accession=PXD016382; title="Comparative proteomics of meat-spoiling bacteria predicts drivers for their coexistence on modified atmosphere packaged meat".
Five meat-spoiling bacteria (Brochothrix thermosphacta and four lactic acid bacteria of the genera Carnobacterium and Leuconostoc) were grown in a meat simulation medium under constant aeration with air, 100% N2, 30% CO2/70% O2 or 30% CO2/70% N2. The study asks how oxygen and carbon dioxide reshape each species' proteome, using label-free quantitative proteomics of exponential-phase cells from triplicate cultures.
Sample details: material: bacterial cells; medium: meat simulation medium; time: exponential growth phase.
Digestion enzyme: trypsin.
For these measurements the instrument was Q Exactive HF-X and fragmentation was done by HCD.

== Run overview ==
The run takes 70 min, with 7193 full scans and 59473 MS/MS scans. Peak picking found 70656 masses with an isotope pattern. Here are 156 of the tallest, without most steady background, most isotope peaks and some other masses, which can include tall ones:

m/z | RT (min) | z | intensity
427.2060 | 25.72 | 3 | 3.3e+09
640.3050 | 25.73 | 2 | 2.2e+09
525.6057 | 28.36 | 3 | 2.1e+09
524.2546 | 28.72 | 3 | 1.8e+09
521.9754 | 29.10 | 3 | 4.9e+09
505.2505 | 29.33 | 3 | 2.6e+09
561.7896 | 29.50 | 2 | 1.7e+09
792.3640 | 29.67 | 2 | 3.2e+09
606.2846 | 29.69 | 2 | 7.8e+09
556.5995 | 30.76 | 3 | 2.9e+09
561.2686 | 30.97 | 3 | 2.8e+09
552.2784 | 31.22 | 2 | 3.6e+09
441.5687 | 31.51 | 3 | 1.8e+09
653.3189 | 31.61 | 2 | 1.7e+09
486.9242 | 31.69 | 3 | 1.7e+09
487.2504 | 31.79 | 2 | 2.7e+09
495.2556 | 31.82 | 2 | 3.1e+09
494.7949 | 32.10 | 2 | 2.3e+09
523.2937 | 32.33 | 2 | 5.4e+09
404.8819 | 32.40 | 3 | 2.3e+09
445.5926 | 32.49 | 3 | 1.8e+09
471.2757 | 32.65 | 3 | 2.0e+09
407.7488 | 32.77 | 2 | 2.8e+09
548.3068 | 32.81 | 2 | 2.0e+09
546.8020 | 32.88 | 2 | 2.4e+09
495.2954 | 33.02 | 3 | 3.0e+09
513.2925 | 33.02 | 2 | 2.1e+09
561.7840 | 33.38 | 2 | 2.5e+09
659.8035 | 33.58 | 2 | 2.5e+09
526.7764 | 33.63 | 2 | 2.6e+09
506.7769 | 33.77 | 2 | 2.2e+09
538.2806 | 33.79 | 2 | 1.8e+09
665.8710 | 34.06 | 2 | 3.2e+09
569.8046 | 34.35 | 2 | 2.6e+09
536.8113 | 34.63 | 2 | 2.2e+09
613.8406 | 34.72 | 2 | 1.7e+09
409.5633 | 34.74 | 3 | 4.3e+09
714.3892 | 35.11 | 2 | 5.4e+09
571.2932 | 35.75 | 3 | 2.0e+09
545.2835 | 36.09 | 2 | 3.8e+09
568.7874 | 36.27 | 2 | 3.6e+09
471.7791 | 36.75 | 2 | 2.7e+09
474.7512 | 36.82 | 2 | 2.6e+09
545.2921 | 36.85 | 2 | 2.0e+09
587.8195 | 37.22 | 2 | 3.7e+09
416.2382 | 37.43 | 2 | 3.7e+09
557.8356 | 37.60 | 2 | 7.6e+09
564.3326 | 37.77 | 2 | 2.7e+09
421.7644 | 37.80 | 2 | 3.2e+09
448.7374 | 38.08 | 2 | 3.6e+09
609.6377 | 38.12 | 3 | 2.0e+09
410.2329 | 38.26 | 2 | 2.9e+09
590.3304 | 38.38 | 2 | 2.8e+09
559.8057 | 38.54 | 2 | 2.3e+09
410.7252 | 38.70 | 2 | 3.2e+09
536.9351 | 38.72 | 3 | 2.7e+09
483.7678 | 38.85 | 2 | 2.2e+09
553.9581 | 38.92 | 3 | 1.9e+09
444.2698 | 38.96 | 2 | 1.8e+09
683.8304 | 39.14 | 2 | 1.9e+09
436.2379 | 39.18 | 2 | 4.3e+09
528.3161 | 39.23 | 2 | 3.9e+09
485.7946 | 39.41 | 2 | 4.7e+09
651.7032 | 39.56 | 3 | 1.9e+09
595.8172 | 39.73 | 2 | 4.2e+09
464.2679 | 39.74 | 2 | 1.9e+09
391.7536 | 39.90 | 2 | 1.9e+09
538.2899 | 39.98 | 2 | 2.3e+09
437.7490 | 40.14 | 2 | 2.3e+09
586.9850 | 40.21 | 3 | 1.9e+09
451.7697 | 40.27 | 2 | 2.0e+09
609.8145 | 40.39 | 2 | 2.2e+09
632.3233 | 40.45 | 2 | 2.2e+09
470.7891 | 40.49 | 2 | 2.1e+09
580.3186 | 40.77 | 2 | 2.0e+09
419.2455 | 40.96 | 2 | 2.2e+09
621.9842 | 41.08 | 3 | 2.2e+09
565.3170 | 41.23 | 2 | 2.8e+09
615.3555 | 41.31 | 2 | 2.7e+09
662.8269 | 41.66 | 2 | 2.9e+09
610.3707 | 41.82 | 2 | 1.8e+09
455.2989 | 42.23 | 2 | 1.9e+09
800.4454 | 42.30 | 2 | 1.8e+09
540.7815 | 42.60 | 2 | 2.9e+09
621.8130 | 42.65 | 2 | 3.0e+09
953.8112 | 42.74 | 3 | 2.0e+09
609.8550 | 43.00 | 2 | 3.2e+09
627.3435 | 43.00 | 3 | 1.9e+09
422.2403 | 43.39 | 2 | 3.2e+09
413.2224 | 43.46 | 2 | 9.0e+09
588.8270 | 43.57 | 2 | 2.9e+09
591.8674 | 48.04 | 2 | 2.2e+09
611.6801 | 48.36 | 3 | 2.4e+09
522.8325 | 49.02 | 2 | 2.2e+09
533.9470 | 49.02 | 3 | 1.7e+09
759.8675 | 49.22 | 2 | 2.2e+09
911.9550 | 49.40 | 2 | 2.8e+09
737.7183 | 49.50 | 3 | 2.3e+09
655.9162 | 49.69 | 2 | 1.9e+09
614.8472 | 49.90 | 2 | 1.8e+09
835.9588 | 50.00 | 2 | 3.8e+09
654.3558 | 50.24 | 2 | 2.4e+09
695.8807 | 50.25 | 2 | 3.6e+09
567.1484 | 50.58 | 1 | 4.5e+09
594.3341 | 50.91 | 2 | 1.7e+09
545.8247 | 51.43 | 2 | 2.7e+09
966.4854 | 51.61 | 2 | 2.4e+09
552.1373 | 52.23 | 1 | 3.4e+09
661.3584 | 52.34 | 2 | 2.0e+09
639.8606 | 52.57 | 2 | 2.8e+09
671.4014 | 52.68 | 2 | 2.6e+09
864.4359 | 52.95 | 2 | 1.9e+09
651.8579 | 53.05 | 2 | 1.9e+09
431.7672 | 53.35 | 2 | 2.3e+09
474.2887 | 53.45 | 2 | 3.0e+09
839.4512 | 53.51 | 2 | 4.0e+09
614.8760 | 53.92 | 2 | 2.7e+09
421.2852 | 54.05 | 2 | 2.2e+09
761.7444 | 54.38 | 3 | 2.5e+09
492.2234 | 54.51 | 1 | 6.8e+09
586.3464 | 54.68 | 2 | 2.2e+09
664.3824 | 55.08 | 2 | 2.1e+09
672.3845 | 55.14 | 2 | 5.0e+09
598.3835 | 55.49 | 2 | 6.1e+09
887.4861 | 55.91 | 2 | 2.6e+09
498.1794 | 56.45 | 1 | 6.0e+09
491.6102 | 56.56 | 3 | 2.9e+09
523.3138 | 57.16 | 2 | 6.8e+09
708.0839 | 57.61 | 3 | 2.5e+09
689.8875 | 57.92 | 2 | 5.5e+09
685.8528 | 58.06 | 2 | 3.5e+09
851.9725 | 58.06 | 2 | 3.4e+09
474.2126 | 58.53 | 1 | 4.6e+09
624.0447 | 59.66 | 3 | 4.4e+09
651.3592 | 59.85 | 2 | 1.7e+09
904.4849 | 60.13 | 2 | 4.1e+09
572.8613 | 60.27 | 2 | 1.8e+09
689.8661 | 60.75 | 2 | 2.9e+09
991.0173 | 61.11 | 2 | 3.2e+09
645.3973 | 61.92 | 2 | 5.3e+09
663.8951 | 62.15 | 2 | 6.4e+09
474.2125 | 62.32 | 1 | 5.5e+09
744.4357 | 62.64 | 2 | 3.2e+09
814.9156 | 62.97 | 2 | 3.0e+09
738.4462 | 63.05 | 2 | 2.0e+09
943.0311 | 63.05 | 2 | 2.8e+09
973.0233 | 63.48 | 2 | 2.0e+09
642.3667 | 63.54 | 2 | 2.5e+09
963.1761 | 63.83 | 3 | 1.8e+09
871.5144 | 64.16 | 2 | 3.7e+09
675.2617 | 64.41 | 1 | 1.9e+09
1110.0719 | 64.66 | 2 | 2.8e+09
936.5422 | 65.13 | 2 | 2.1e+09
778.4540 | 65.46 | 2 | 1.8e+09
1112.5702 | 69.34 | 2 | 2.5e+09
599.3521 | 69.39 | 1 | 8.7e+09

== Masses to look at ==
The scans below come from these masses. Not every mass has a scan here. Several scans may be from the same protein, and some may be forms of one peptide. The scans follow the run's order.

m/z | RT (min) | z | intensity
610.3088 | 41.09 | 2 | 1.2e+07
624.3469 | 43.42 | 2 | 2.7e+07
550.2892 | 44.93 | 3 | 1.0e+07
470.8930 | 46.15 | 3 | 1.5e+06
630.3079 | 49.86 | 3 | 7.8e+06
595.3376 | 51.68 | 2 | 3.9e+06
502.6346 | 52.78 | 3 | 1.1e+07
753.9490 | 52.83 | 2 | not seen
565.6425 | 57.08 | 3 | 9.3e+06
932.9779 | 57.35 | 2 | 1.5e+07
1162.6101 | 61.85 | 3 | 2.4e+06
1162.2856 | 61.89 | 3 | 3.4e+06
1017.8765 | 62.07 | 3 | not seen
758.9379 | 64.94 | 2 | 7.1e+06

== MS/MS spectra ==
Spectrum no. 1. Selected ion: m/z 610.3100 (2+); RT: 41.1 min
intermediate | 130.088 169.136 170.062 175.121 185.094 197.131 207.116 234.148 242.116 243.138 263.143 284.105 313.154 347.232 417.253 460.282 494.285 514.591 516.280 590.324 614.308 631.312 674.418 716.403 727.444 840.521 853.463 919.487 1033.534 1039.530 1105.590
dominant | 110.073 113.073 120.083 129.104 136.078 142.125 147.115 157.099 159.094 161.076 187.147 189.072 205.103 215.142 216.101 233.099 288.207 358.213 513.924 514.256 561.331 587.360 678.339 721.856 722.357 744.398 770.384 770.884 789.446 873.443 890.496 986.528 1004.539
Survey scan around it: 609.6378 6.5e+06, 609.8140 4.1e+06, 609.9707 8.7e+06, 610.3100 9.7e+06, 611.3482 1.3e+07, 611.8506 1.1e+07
Peptide call: TMIELDGTPNK via the M+1 peak
Match confidence: 0.85
Other contenders: -
Source protein: Enolase (eno, A0A2R7ZY60)
Ions assigned:
y1-H2O: 129.104
y1-NH3: 130.088
y1: 147.115
a2: 205.103
b2: 233.099
y3: 358.213
y5: 516.280
y6: 631.312
y7: 744.398
y8: 873.443
y9: 986.528
Probable second peptide in the scan: GMVPSGASTGEHEAVELR (3+, m/z 609.64): y1 175.121, b2 189.072, y2 288.207, y3 417.253, y5 587.360, y6 716.403, y7 853.463, y9 1039.530

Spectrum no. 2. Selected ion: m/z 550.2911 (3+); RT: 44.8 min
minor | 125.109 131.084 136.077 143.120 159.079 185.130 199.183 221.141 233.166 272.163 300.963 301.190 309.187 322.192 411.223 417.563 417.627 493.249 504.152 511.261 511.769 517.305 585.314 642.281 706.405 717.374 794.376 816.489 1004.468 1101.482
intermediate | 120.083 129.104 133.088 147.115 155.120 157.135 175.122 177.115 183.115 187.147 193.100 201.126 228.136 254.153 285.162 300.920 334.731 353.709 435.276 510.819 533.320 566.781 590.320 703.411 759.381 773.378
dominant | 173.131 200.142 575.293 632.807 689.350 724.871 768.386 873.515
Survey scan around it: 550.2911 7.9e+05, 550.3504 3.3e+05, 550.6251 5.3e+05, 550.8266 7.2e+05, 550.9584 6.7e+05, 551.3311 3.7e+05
Peptide call: LSAIDQAEDRDLFR
Match confidence: 0.99
Other contenders: -
Source protein: Carbamoyl phosphate synthase large chain (carB, A0A7Z8G4P0)
Ions assigned:
F immonium: 120.083
internal-SA-CO: 131.084
internal-AI-CO: 157.135
internal-SA: 159.079
a2: 173.131
y1: 175.122
b2-H2O: 183.115
internal-AI: 185.130
b2: 201.126
b3-H2O: 254.153
b3: 272.163
y2: 322.192
y5 2+: 353.709
y6 2+: 411.223
y3: 435.276
y8 2+: 511.261
y9-NH3 2+: 566.781
y9 2+: 575.293
y10 2+: 632.807
y11 2+: 689.350
y5: 706.405
y12 2+: 724.871
y13-H2O 2+: 759.381
y13 2+: 768.386

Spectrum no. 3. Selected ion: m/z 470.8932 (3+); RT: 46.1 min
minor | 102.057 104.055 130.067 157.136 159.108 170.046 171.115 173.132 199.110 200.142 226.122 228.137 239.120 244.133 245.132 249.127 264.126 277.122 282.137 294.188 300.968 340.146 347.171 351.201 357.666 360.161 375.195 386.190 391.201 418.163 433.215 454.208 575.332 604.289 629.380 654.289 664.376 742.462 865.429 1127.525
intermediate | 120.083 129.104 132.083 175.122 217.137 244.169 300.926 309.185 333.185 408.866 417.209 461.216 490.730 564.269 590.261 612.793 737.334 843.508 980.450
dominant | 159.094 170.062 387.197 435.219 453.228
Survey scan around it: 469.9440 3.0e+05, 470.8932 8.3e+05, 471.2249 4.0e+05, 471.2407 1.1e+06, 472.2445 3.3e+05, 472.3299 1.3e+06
Peptide call: WPFDKFENGDR
Match confidence: 0.99
Other contenders: -
Source protein: Carbamoyl phosphate synthase large chain (carB, A0A7Z8G4P0)
Ions assigned:
E immonium: 102.057
F immonium: 120.083
W immonium: 159.094
y1: 175.122
y3: 347.171
y6-H2O 2+: 360.161
internal-FDK: 391.201
y10 3+: 408.866
y7 2+: 433.215
y4: 461.216
y8 2+: 490.730
y9 2+: 564.269
y5: 590.261
y10 2+: 612.793
y6: 737.334
y7: 865.429
y8: 980.450
y9: 1127.525

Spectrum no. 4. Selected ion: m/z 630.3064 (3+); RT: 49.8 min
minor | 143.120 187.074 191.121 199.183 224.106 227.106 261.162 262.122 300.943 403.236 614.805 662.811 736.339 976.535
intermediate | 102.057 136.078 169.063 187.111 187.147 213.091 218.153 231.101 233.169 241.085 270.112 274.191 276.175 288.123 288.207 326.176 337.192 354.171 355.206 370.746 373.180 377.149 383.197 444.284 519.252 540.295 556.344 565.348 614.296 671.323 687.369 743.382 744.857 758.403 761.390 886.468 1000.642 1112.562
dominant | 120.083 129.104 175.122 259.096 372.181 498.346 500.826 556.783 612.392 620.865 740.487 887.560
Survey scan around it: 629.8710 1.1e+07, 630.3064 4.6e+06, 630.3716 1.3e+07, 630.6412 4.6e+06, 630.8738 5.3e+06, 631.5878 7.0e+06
Peptide call: EGTIFNDPEQAFHEVR
Match confidence: 0.99
Other contenders: -
Source protein: UPF0302 protein CKN69_10440 (CKN69_10440, A0A7Z8G3L5)
Ions assigned:
a1: 102.057
F immonium: 120.083
b2-H2O: 169.063
y1: 175.122
b2: 187.074
b3-H2O: 270.112
y2: 274.191
b3: 288.123
internal-FND: 377.149
b4-H2O: 383.197
y3: 403.236
y4: 540.295
y9 2+: 556.783
y10 2+: 614.296
y11-NH3 2+: 662.811
y11 2+: 671.323
y5: 687.369
y12-NH3 2+: 736.339
y12 2+: 744.857
y6: 758.403
y7: 886.468
y9: 1112.562
Probable second peptide in the scan: EELFKNPLLR (2+, m/z 629.87): b2 259.096, y2 288.207, b3 372.181, y4 498.346, b4 519.252, y5 612.392, y6 740.487, b6 761.390, y7 887.560, y8 1000.642

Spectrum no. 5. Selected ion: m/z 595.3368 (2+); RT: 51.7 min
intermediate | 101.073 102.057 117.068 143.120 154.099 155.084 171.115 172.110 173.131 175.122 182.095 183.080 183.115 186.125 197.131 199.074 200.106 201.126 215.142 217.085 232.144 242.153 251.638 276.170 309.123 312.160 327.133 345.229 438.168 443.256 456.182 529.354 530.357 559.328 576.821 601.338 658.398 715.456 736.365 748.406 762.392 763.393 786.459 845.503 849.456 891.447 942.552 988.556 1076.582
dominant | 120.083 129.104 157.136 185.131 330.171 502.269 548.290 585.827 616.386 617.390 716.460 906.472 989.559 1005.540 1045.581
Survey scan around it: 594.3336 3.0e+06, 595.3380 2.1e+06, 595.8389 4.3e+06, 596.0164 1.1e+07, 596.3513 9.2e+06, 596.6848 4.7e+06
Peptide call: IAVGLTLDEMK
Match confidence: 0.90
Other contenders: -
Source protein: Carbamoyl phosphate synthase large chain (carB, A0A7Z8G4P0)
Ions assigned:
E immonium: 102.057
y1-H2O: 129.104
a2: 157.136
b2: 185.131
y6: 736.365
y7: 849.456
y8: 906.472
y9: 1005.540
y10: 1076.582

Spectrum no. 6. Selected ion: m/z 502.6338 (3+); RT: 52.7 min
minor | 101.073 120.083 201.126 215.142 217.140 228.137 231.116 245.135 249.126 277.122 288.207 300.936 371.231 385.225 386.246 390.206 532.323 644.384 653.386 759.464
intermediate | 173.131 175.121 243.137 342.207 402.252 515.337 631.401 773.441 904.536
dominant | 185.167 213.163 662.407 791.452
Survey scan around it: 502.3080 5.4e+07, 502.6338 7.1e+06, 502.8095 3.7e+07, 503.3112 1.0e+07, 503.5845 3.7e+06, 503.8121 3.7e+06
Peptide call: SLEIGALHVSIPAAK
Match confidence: 0.55
Other contenders: -
Source protein: Carbamoyl phosphate synthase large chain (carB, A0A7Z8G4P0), if the peptide is right
Ions assigned:
a2: 173.131
b2: 201.126
y4: 386.246
y11 2+: 532.323
y13-H2O 2+: 644.384
y13 2+: 653.386

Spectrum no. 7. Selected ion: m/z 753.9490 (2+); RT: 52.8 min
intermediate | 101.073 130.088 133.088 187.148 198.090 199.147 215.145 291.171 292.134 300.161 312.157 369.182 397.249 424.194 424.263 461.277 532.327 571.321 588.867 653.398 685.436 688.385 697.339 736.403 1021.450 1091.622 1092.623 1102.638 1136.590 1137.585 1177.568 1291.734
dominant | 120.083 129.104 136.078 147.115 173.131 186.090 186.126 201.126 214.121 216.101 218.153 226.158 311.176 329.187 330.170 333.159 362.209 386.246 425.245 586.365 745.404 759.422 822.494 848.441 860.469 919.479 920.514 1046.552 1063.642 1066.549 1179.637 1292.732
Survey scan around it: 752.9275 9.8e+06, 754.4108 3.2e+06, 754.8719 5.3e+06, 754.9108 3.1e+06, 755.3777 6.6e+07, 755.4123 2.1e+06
Peptide call: SLEIGALHVSIPAAK via the M+1 peak
Match confidence: 0.99
Other contenders: -
Source protein: Carbamoyl phosphate synthase large chain (carB, A0A7Z8G4P0)
Ions assigned:
y1-H2O: 129.104
y1-NH3: 130.088
y1: 147.115
a2: 173.131
b2: 201.126
y2: 218.153
internal-EIG: 300.161
b3-H2O: 312.157
b3: 330.170
y4: 386.246
internal-VSIP: 397.249
b4-H2O: 425.245
y11 2+: 532.327
b6: 571.321
y6: 586.365
y12 2+: 588.867
y7: 685.436
y8: 822.494
y11: 1063.642
b11-H2O: 1102.638

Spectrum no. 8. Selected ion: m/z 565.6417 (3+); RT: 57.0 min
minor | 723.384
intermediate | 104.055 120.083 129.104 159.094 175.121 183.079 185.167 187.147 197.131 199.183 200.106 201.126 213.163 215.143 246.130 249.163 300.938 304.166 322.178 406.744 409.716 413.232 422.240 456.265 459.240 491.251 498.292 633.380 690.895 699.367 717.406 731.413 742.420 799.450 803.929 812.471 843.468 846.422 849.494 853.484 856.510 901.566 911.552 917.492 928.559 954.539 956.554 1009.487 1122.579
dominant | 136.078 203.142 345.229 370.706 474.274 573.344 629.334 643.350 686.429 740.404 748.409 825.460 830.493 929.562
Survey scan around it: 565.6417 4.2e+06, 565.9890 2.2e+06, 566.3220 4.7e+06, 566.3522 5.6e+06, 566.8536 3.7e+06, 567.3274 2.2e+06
Peptide call: AQDDRLFYLVEGIR
Match confidence: 0.99
Other contenders: -
Source protein: Carbamoyl phosphate synthase large chain (carB, A0A7Z8G4P0)
Ions assigned:
F immonium: 120.083
Y immonium: 136.078
y1: 175.121
b2-NH3: 183.079
b2: 200.106
y3: 345.229
y4-H2O: 456.265
y4: 474.274
y5: 573.344
y10 2+: 633.380
y6: 686.429
y11 2+: 690.895
y12 2+: 748.409
y13-NH3 2+: 803.929
b7: 846.422
y7: 849.494
b8: 1009.487
b9: 1122.579

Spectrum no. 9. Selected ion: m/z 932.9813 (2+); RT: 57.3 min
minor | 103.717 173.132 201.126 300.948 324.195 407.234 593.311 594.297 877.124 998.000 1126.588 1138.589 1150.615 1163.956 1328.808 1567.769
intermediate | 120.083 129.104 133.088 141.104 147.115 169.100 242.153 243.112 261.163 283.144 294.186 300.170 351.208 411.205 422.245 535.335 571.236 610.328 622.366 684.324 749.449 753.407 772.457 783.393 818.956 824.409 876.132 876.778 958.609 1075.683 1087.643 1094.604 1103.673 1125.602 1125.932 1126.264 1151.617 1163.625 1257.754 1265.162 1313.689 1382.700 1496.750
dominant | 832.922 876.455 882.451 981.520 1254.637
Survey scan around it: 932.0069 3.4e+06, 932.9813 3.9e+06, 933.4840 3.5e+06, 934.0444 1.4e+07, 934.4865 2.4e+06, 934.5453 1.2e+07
Peptide call: LSPANQC[+57.0215]LVEMSIAGFK
Match confidence: 0.99
Other contenders: -
Source protein: Carbamoyl phosphate synthase large chain (carB, A0A7Z8G4P0)
Ions assigned:
F immonium: 120.083
y1-H2O: 129.104
internal-PA-CO: 141.104
y1: 147.115
internal-PA: 169.100
a2: 173.132
b2: 201.126
internal-IAG: 242.153
internal-NQ: 243.112
internal-PAN: 283.144
y2: 294.186
y3: 351.208
internal-PANQ: 411.205
y4: 422.245
y5: 535.335
internal-PANQC[+57.0215]: 571.236
b6-H2O: 593.311
b6-NH3: 594.297
y6: 622.366
internal-PANQC[+57.0215]L: 684.324
y7: 753.407
y15-NH3 2+: 824.409
y15 2+: 832.922
y8: 882.451
y9: 981.520
y10: 1094.604
y11: 1254.637
y12: 1382.700
y13: 1496.750
y14: 1567.769

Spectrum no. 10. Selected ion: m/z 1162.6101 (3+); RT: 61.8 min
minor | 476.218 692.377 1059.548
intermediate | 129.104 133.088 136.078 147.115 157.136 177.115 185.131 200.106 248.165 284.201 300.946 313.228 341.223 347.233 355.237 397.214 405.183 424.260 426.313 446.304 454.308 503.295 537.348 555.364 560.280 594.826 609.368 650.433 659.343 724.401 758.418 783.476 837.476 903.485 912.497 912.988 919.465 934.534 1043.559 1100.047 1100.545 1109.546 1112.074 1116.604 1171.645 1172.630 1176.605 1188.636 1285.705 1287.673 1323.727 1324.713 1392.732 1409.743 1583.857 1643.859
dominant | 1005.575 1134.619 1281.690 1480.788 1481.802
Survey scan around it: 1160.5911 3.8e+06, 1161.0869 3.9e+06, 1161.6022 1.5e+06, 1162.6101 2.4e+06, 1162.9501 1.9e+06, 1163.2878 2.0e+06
Peptide call: IAVGLTLDEMKN[+0.9840]PVTGTTYAQFEPALDYVVTK
Match confidence: 0.40
Other contenders: -
Source protein: Carbamoyl phosphate synthase large chain (carB, A0A7Z8G4P0), if the peptide is right
Ions assigned:
y1-H2O: 129.104
Y immonium: 136.078
y1: 147.115
a2: 157.136
b2: 185.131
internal-AQ: 200.106
y2: 248.165
b3: 284.201
a4: 313.228
b4: 341.223
y3: 347.233
internal-PALD: 397.214
internal-QFE: 405.183
a5: 426.313
y4: 446.304
b5: 454.308
internal-AQFE: 476.218
y9 2+: 503.295
b6-H2O: 537.348
b6: 555.364
internal-PALDY: 560.280
y5: 609.368
b7-H2O: 650.433
b13 2+: 692.377
y6: 724.401
b8: 783.476
y7: 837.476
b18-H2O 2+: 912.988
y9: 1005.575
b10: 1043.559
y10-H2O: 1116.604
y10: 1134.619
b11: 1171.645
b22 2+: 1176.605
y11: 1281.690
y23 2+: 1287.673
y12-NH3: 1392.732
y12: 1409.743
y13: 1480.788
y13 13C: 1481.802
b15: 1583.857
y14: 1643.859

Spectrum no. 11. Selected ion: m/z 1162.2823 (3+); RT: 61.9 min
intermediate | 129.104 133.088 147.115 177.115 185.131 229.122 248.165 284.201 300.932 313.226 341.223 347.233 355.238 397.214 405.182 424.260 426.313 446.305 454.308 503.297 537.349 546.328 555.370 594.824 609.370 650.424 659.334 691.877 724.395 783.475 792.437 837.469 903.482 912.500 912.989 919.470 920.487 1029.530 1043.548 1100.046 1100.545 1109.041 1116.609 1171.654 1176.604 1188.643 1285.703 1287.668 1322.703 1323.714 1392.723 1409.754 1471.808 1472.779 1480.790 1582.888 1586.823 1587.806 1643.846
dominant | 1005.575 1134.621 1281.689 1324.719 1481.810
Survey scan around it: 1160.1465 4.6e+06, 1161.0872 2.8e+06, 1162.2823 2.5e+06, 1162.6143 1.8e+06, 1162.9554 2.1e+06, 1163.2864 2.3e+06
Peptide call: IAVGLTLDEMKNPVTGTTYAQFEPALDYVVTK
Match confidence: 0.99
Other contenders: -
Source protein: Carbamoyl phosphate synthase large chain (carB, A0A7Z8G4P0)
Ions assigned:
y1-H2O: 129.104
y1: 147.115
b2: 185.131
internal-LD: 229.122
y2: 248.165
b3: 284.201
a4: 313.226
b4: 341.223
y3: 347.233
internal-PALD: 397.214
internal-QFE: 405.182
a5: 426.313
y4: 446.305
b5: 454.308
y9 2+: 503.297
b6-H2O: 537.349
y5: 609.370
b7-H2O: 650.424
b13 2+: 691.877
y6: 724.395
b8: 783.475
b18-NH3 2+: 912.989
y9: 1005.575
b20-H2O 2+: 1029.530
b10: 1043.548
y10-H2O: 1116.609
y10: 1134.621
b11: 1171.654
y11: 1281.689
b12: 1285.703
y12-NH3: 1392.723
y12: 1409.754
y13: 1480.790
b14: 1481.810
b15: 1582.888
y14: 1643.846

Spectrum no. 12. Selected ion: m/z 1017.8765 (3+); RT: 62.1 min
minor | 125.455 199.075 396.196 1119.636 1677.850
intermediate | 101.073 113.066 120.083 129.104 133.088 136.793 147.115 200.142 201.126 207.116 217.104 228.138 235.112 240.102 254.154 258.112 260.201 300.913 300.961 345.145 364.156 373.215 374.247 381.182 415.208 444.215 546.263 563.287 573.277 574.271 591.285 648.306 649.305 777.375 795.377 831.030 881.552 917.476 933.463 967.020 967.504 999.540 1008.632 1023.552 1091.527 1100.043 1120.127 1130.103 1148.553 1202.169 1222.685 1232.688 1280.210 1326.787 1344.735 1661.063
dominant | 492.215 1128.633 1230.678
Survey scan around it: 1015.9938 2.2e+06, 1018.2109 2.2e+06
Peptide call: FSEQVGFPLIVRPAFTLGGTGGGIC[+57.0215]DNLK via the M+1 peak
Match confidence: 0.99
Other contenders: -
Source protein: Carbamoyl phosphate synthase large chain (carB, A0A7Z8G4P0)
Ions assigned:
Q immonium: 101.073
F immonium: 120.083
y1-H2O: 129.104
y1: 147.115
internal-QV-CO: 200.142
a2: 207.116
b2-H2O: 217.104
internal-QV: 228.138
b2: 235.112
internal-EQ-H2O: 240.102
internal-EQ: 258.112
y2: 260.201
internal-SEQ: 345.145
b3: 364.156
y3: 374.247
internal-SEQV: 444.215
b4: 492.215
y11 2+: 546.263
a5: 563.287
b5-H2O: 573.277
b5: 591.285
b6: 648.306
y5: 649.305
b7-H2O: 777.375
b7: 795.377
y18 2+: 917.476
y9: 933.463
y19 2+: 967.020
y20 2+: 1023.552
y11: 1091.527
y22-H2O 2+: 1119.636
y22-NH3 2+: 1120.127
y22 2+: 1128.633
y12: 1148.553
y23 2+: 1202.169
y24 2+: 1230.678
y25 2+: 1280.210
y17: 1677.850

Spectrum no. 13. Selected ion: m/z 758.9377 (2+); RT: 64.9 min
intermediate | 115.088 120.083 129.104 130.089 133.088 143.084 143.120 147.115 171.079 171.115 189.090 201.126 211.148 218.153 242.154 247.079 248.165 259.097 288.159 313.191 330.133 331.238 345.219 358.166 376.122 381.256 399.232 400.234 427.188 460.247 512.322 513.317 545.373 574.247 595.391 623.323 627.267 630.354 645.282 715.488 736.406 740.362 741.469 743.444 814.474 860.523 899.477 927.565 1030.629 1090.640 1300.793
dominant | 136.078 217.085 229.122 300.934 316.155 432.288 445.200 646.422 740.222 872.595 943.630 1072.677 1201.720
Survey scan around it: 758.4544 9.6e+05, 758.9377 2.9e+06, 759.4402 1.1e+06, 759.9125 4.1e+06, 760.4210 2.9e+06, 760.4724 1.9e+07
Peptide call: TDVEEALLTLTLAK
Match confidence: 0.99
Other contenders: -
Source protein: UPF0302 protein CKN69_10440 (CKN69_10440, A0A7Z8G3L5)
Ions assigned:
y1-H2O: 129.104
y1-NH3: 130.089
y1: 147.115
a2: 189.090
y2-NH3: 201.126
b2: 217.085
y2: 218.153
internal-VE: 229.122
internal-EE: 259.097
a3: 288.159
b3: 316.155
internal-EEA: 330.133
y3: 331.238
internal-VEE: 358.166
b4-H2O: 427.188
y4: 432.288
b4: 445.200
y5: 545.373
b5: 574.247
b6-H2O: 627.267
b6: 645.282
y6: 646.422
b7-H2O: 740.362
y8: 872.595
y9: 943.630
y10: 1072.677
y11: 1201.720
y12: 1300.793
Probable second peptide in the scan: GLAALYLAIGLDPTK (2+, m/z 758.46): b2 171.115, b3 242.154, y2 248.165, b4 313.191, y3 345.219, y4 460.247, y6 630.354, y7 743.444, y8 814.474, y9 927.565

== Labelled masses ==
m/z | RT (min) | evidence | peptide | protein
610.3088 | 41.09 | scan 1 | TMIELDGTPNK via the M+1 peak | eno
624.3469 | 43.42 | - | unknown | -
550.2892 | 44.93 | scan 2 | LSAIDQAEDRDLFR | carB
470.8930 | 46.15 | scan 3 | WPFDKFENGDR | carB
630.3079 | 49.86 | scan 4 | EGTIFNDPEQAFHEVR | UPF0302 protein CKN69_10440 (A0A7Z8G3L5)
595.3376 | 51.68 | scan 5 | IAVGLTLDEMK | carB
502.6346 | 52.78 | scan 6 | SLEIGALHVSIPAAK (uncertain) | carB, if the peptide is right
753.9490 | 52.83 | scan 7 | SLEIGALHVSIPAAK via the M+1 peak | carB
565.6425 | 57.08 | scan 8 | AQDDRLFYLVEGIR | carB
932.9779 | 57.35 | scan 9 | LSPANQC[+57.0215]LVEMSIAGFK | carB
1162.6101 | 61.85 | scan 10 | IAVGLTLDEMKN[+0.9840]PVTGTTYAQFEPALDYVVTK (only a guess) | carB, if the peptide is right
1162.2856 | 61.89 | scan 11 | IAVGLTLDEMKNPVTGTTYAQFEPALDYVVTK | carB
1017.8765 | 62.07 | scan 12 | FSEQVGFPLIVRPAFTLGGTGGGIC[+57.0215]DNLK via the M+1 peak | carB
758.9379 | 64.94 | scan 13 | TDVEEALLTLTLAK | UPF0302 protein CKN69_10440 (A0A7Z8G3L5)

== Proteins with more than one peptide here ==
- Scans 2, 3, 5, 7, 8, 9, 11 and 12: 8 peptides of Carbamoyl phosphate synthase large chain (carB, A0A7Z8G4P0). These scans cover residues 120-133, 158-186, 198-214, 325-356, 360-370, 399-413 and 427-440 of its 1060 residues. Scans 6 and 10 may belong here too.
- Scans 4 and 13: 2 peptides of UPF0302 protein CKN69_10440 (CKN69_10440, A0A7Z8G3L5). These scans cover residues 75-90 and 134-147 of its 185 residues.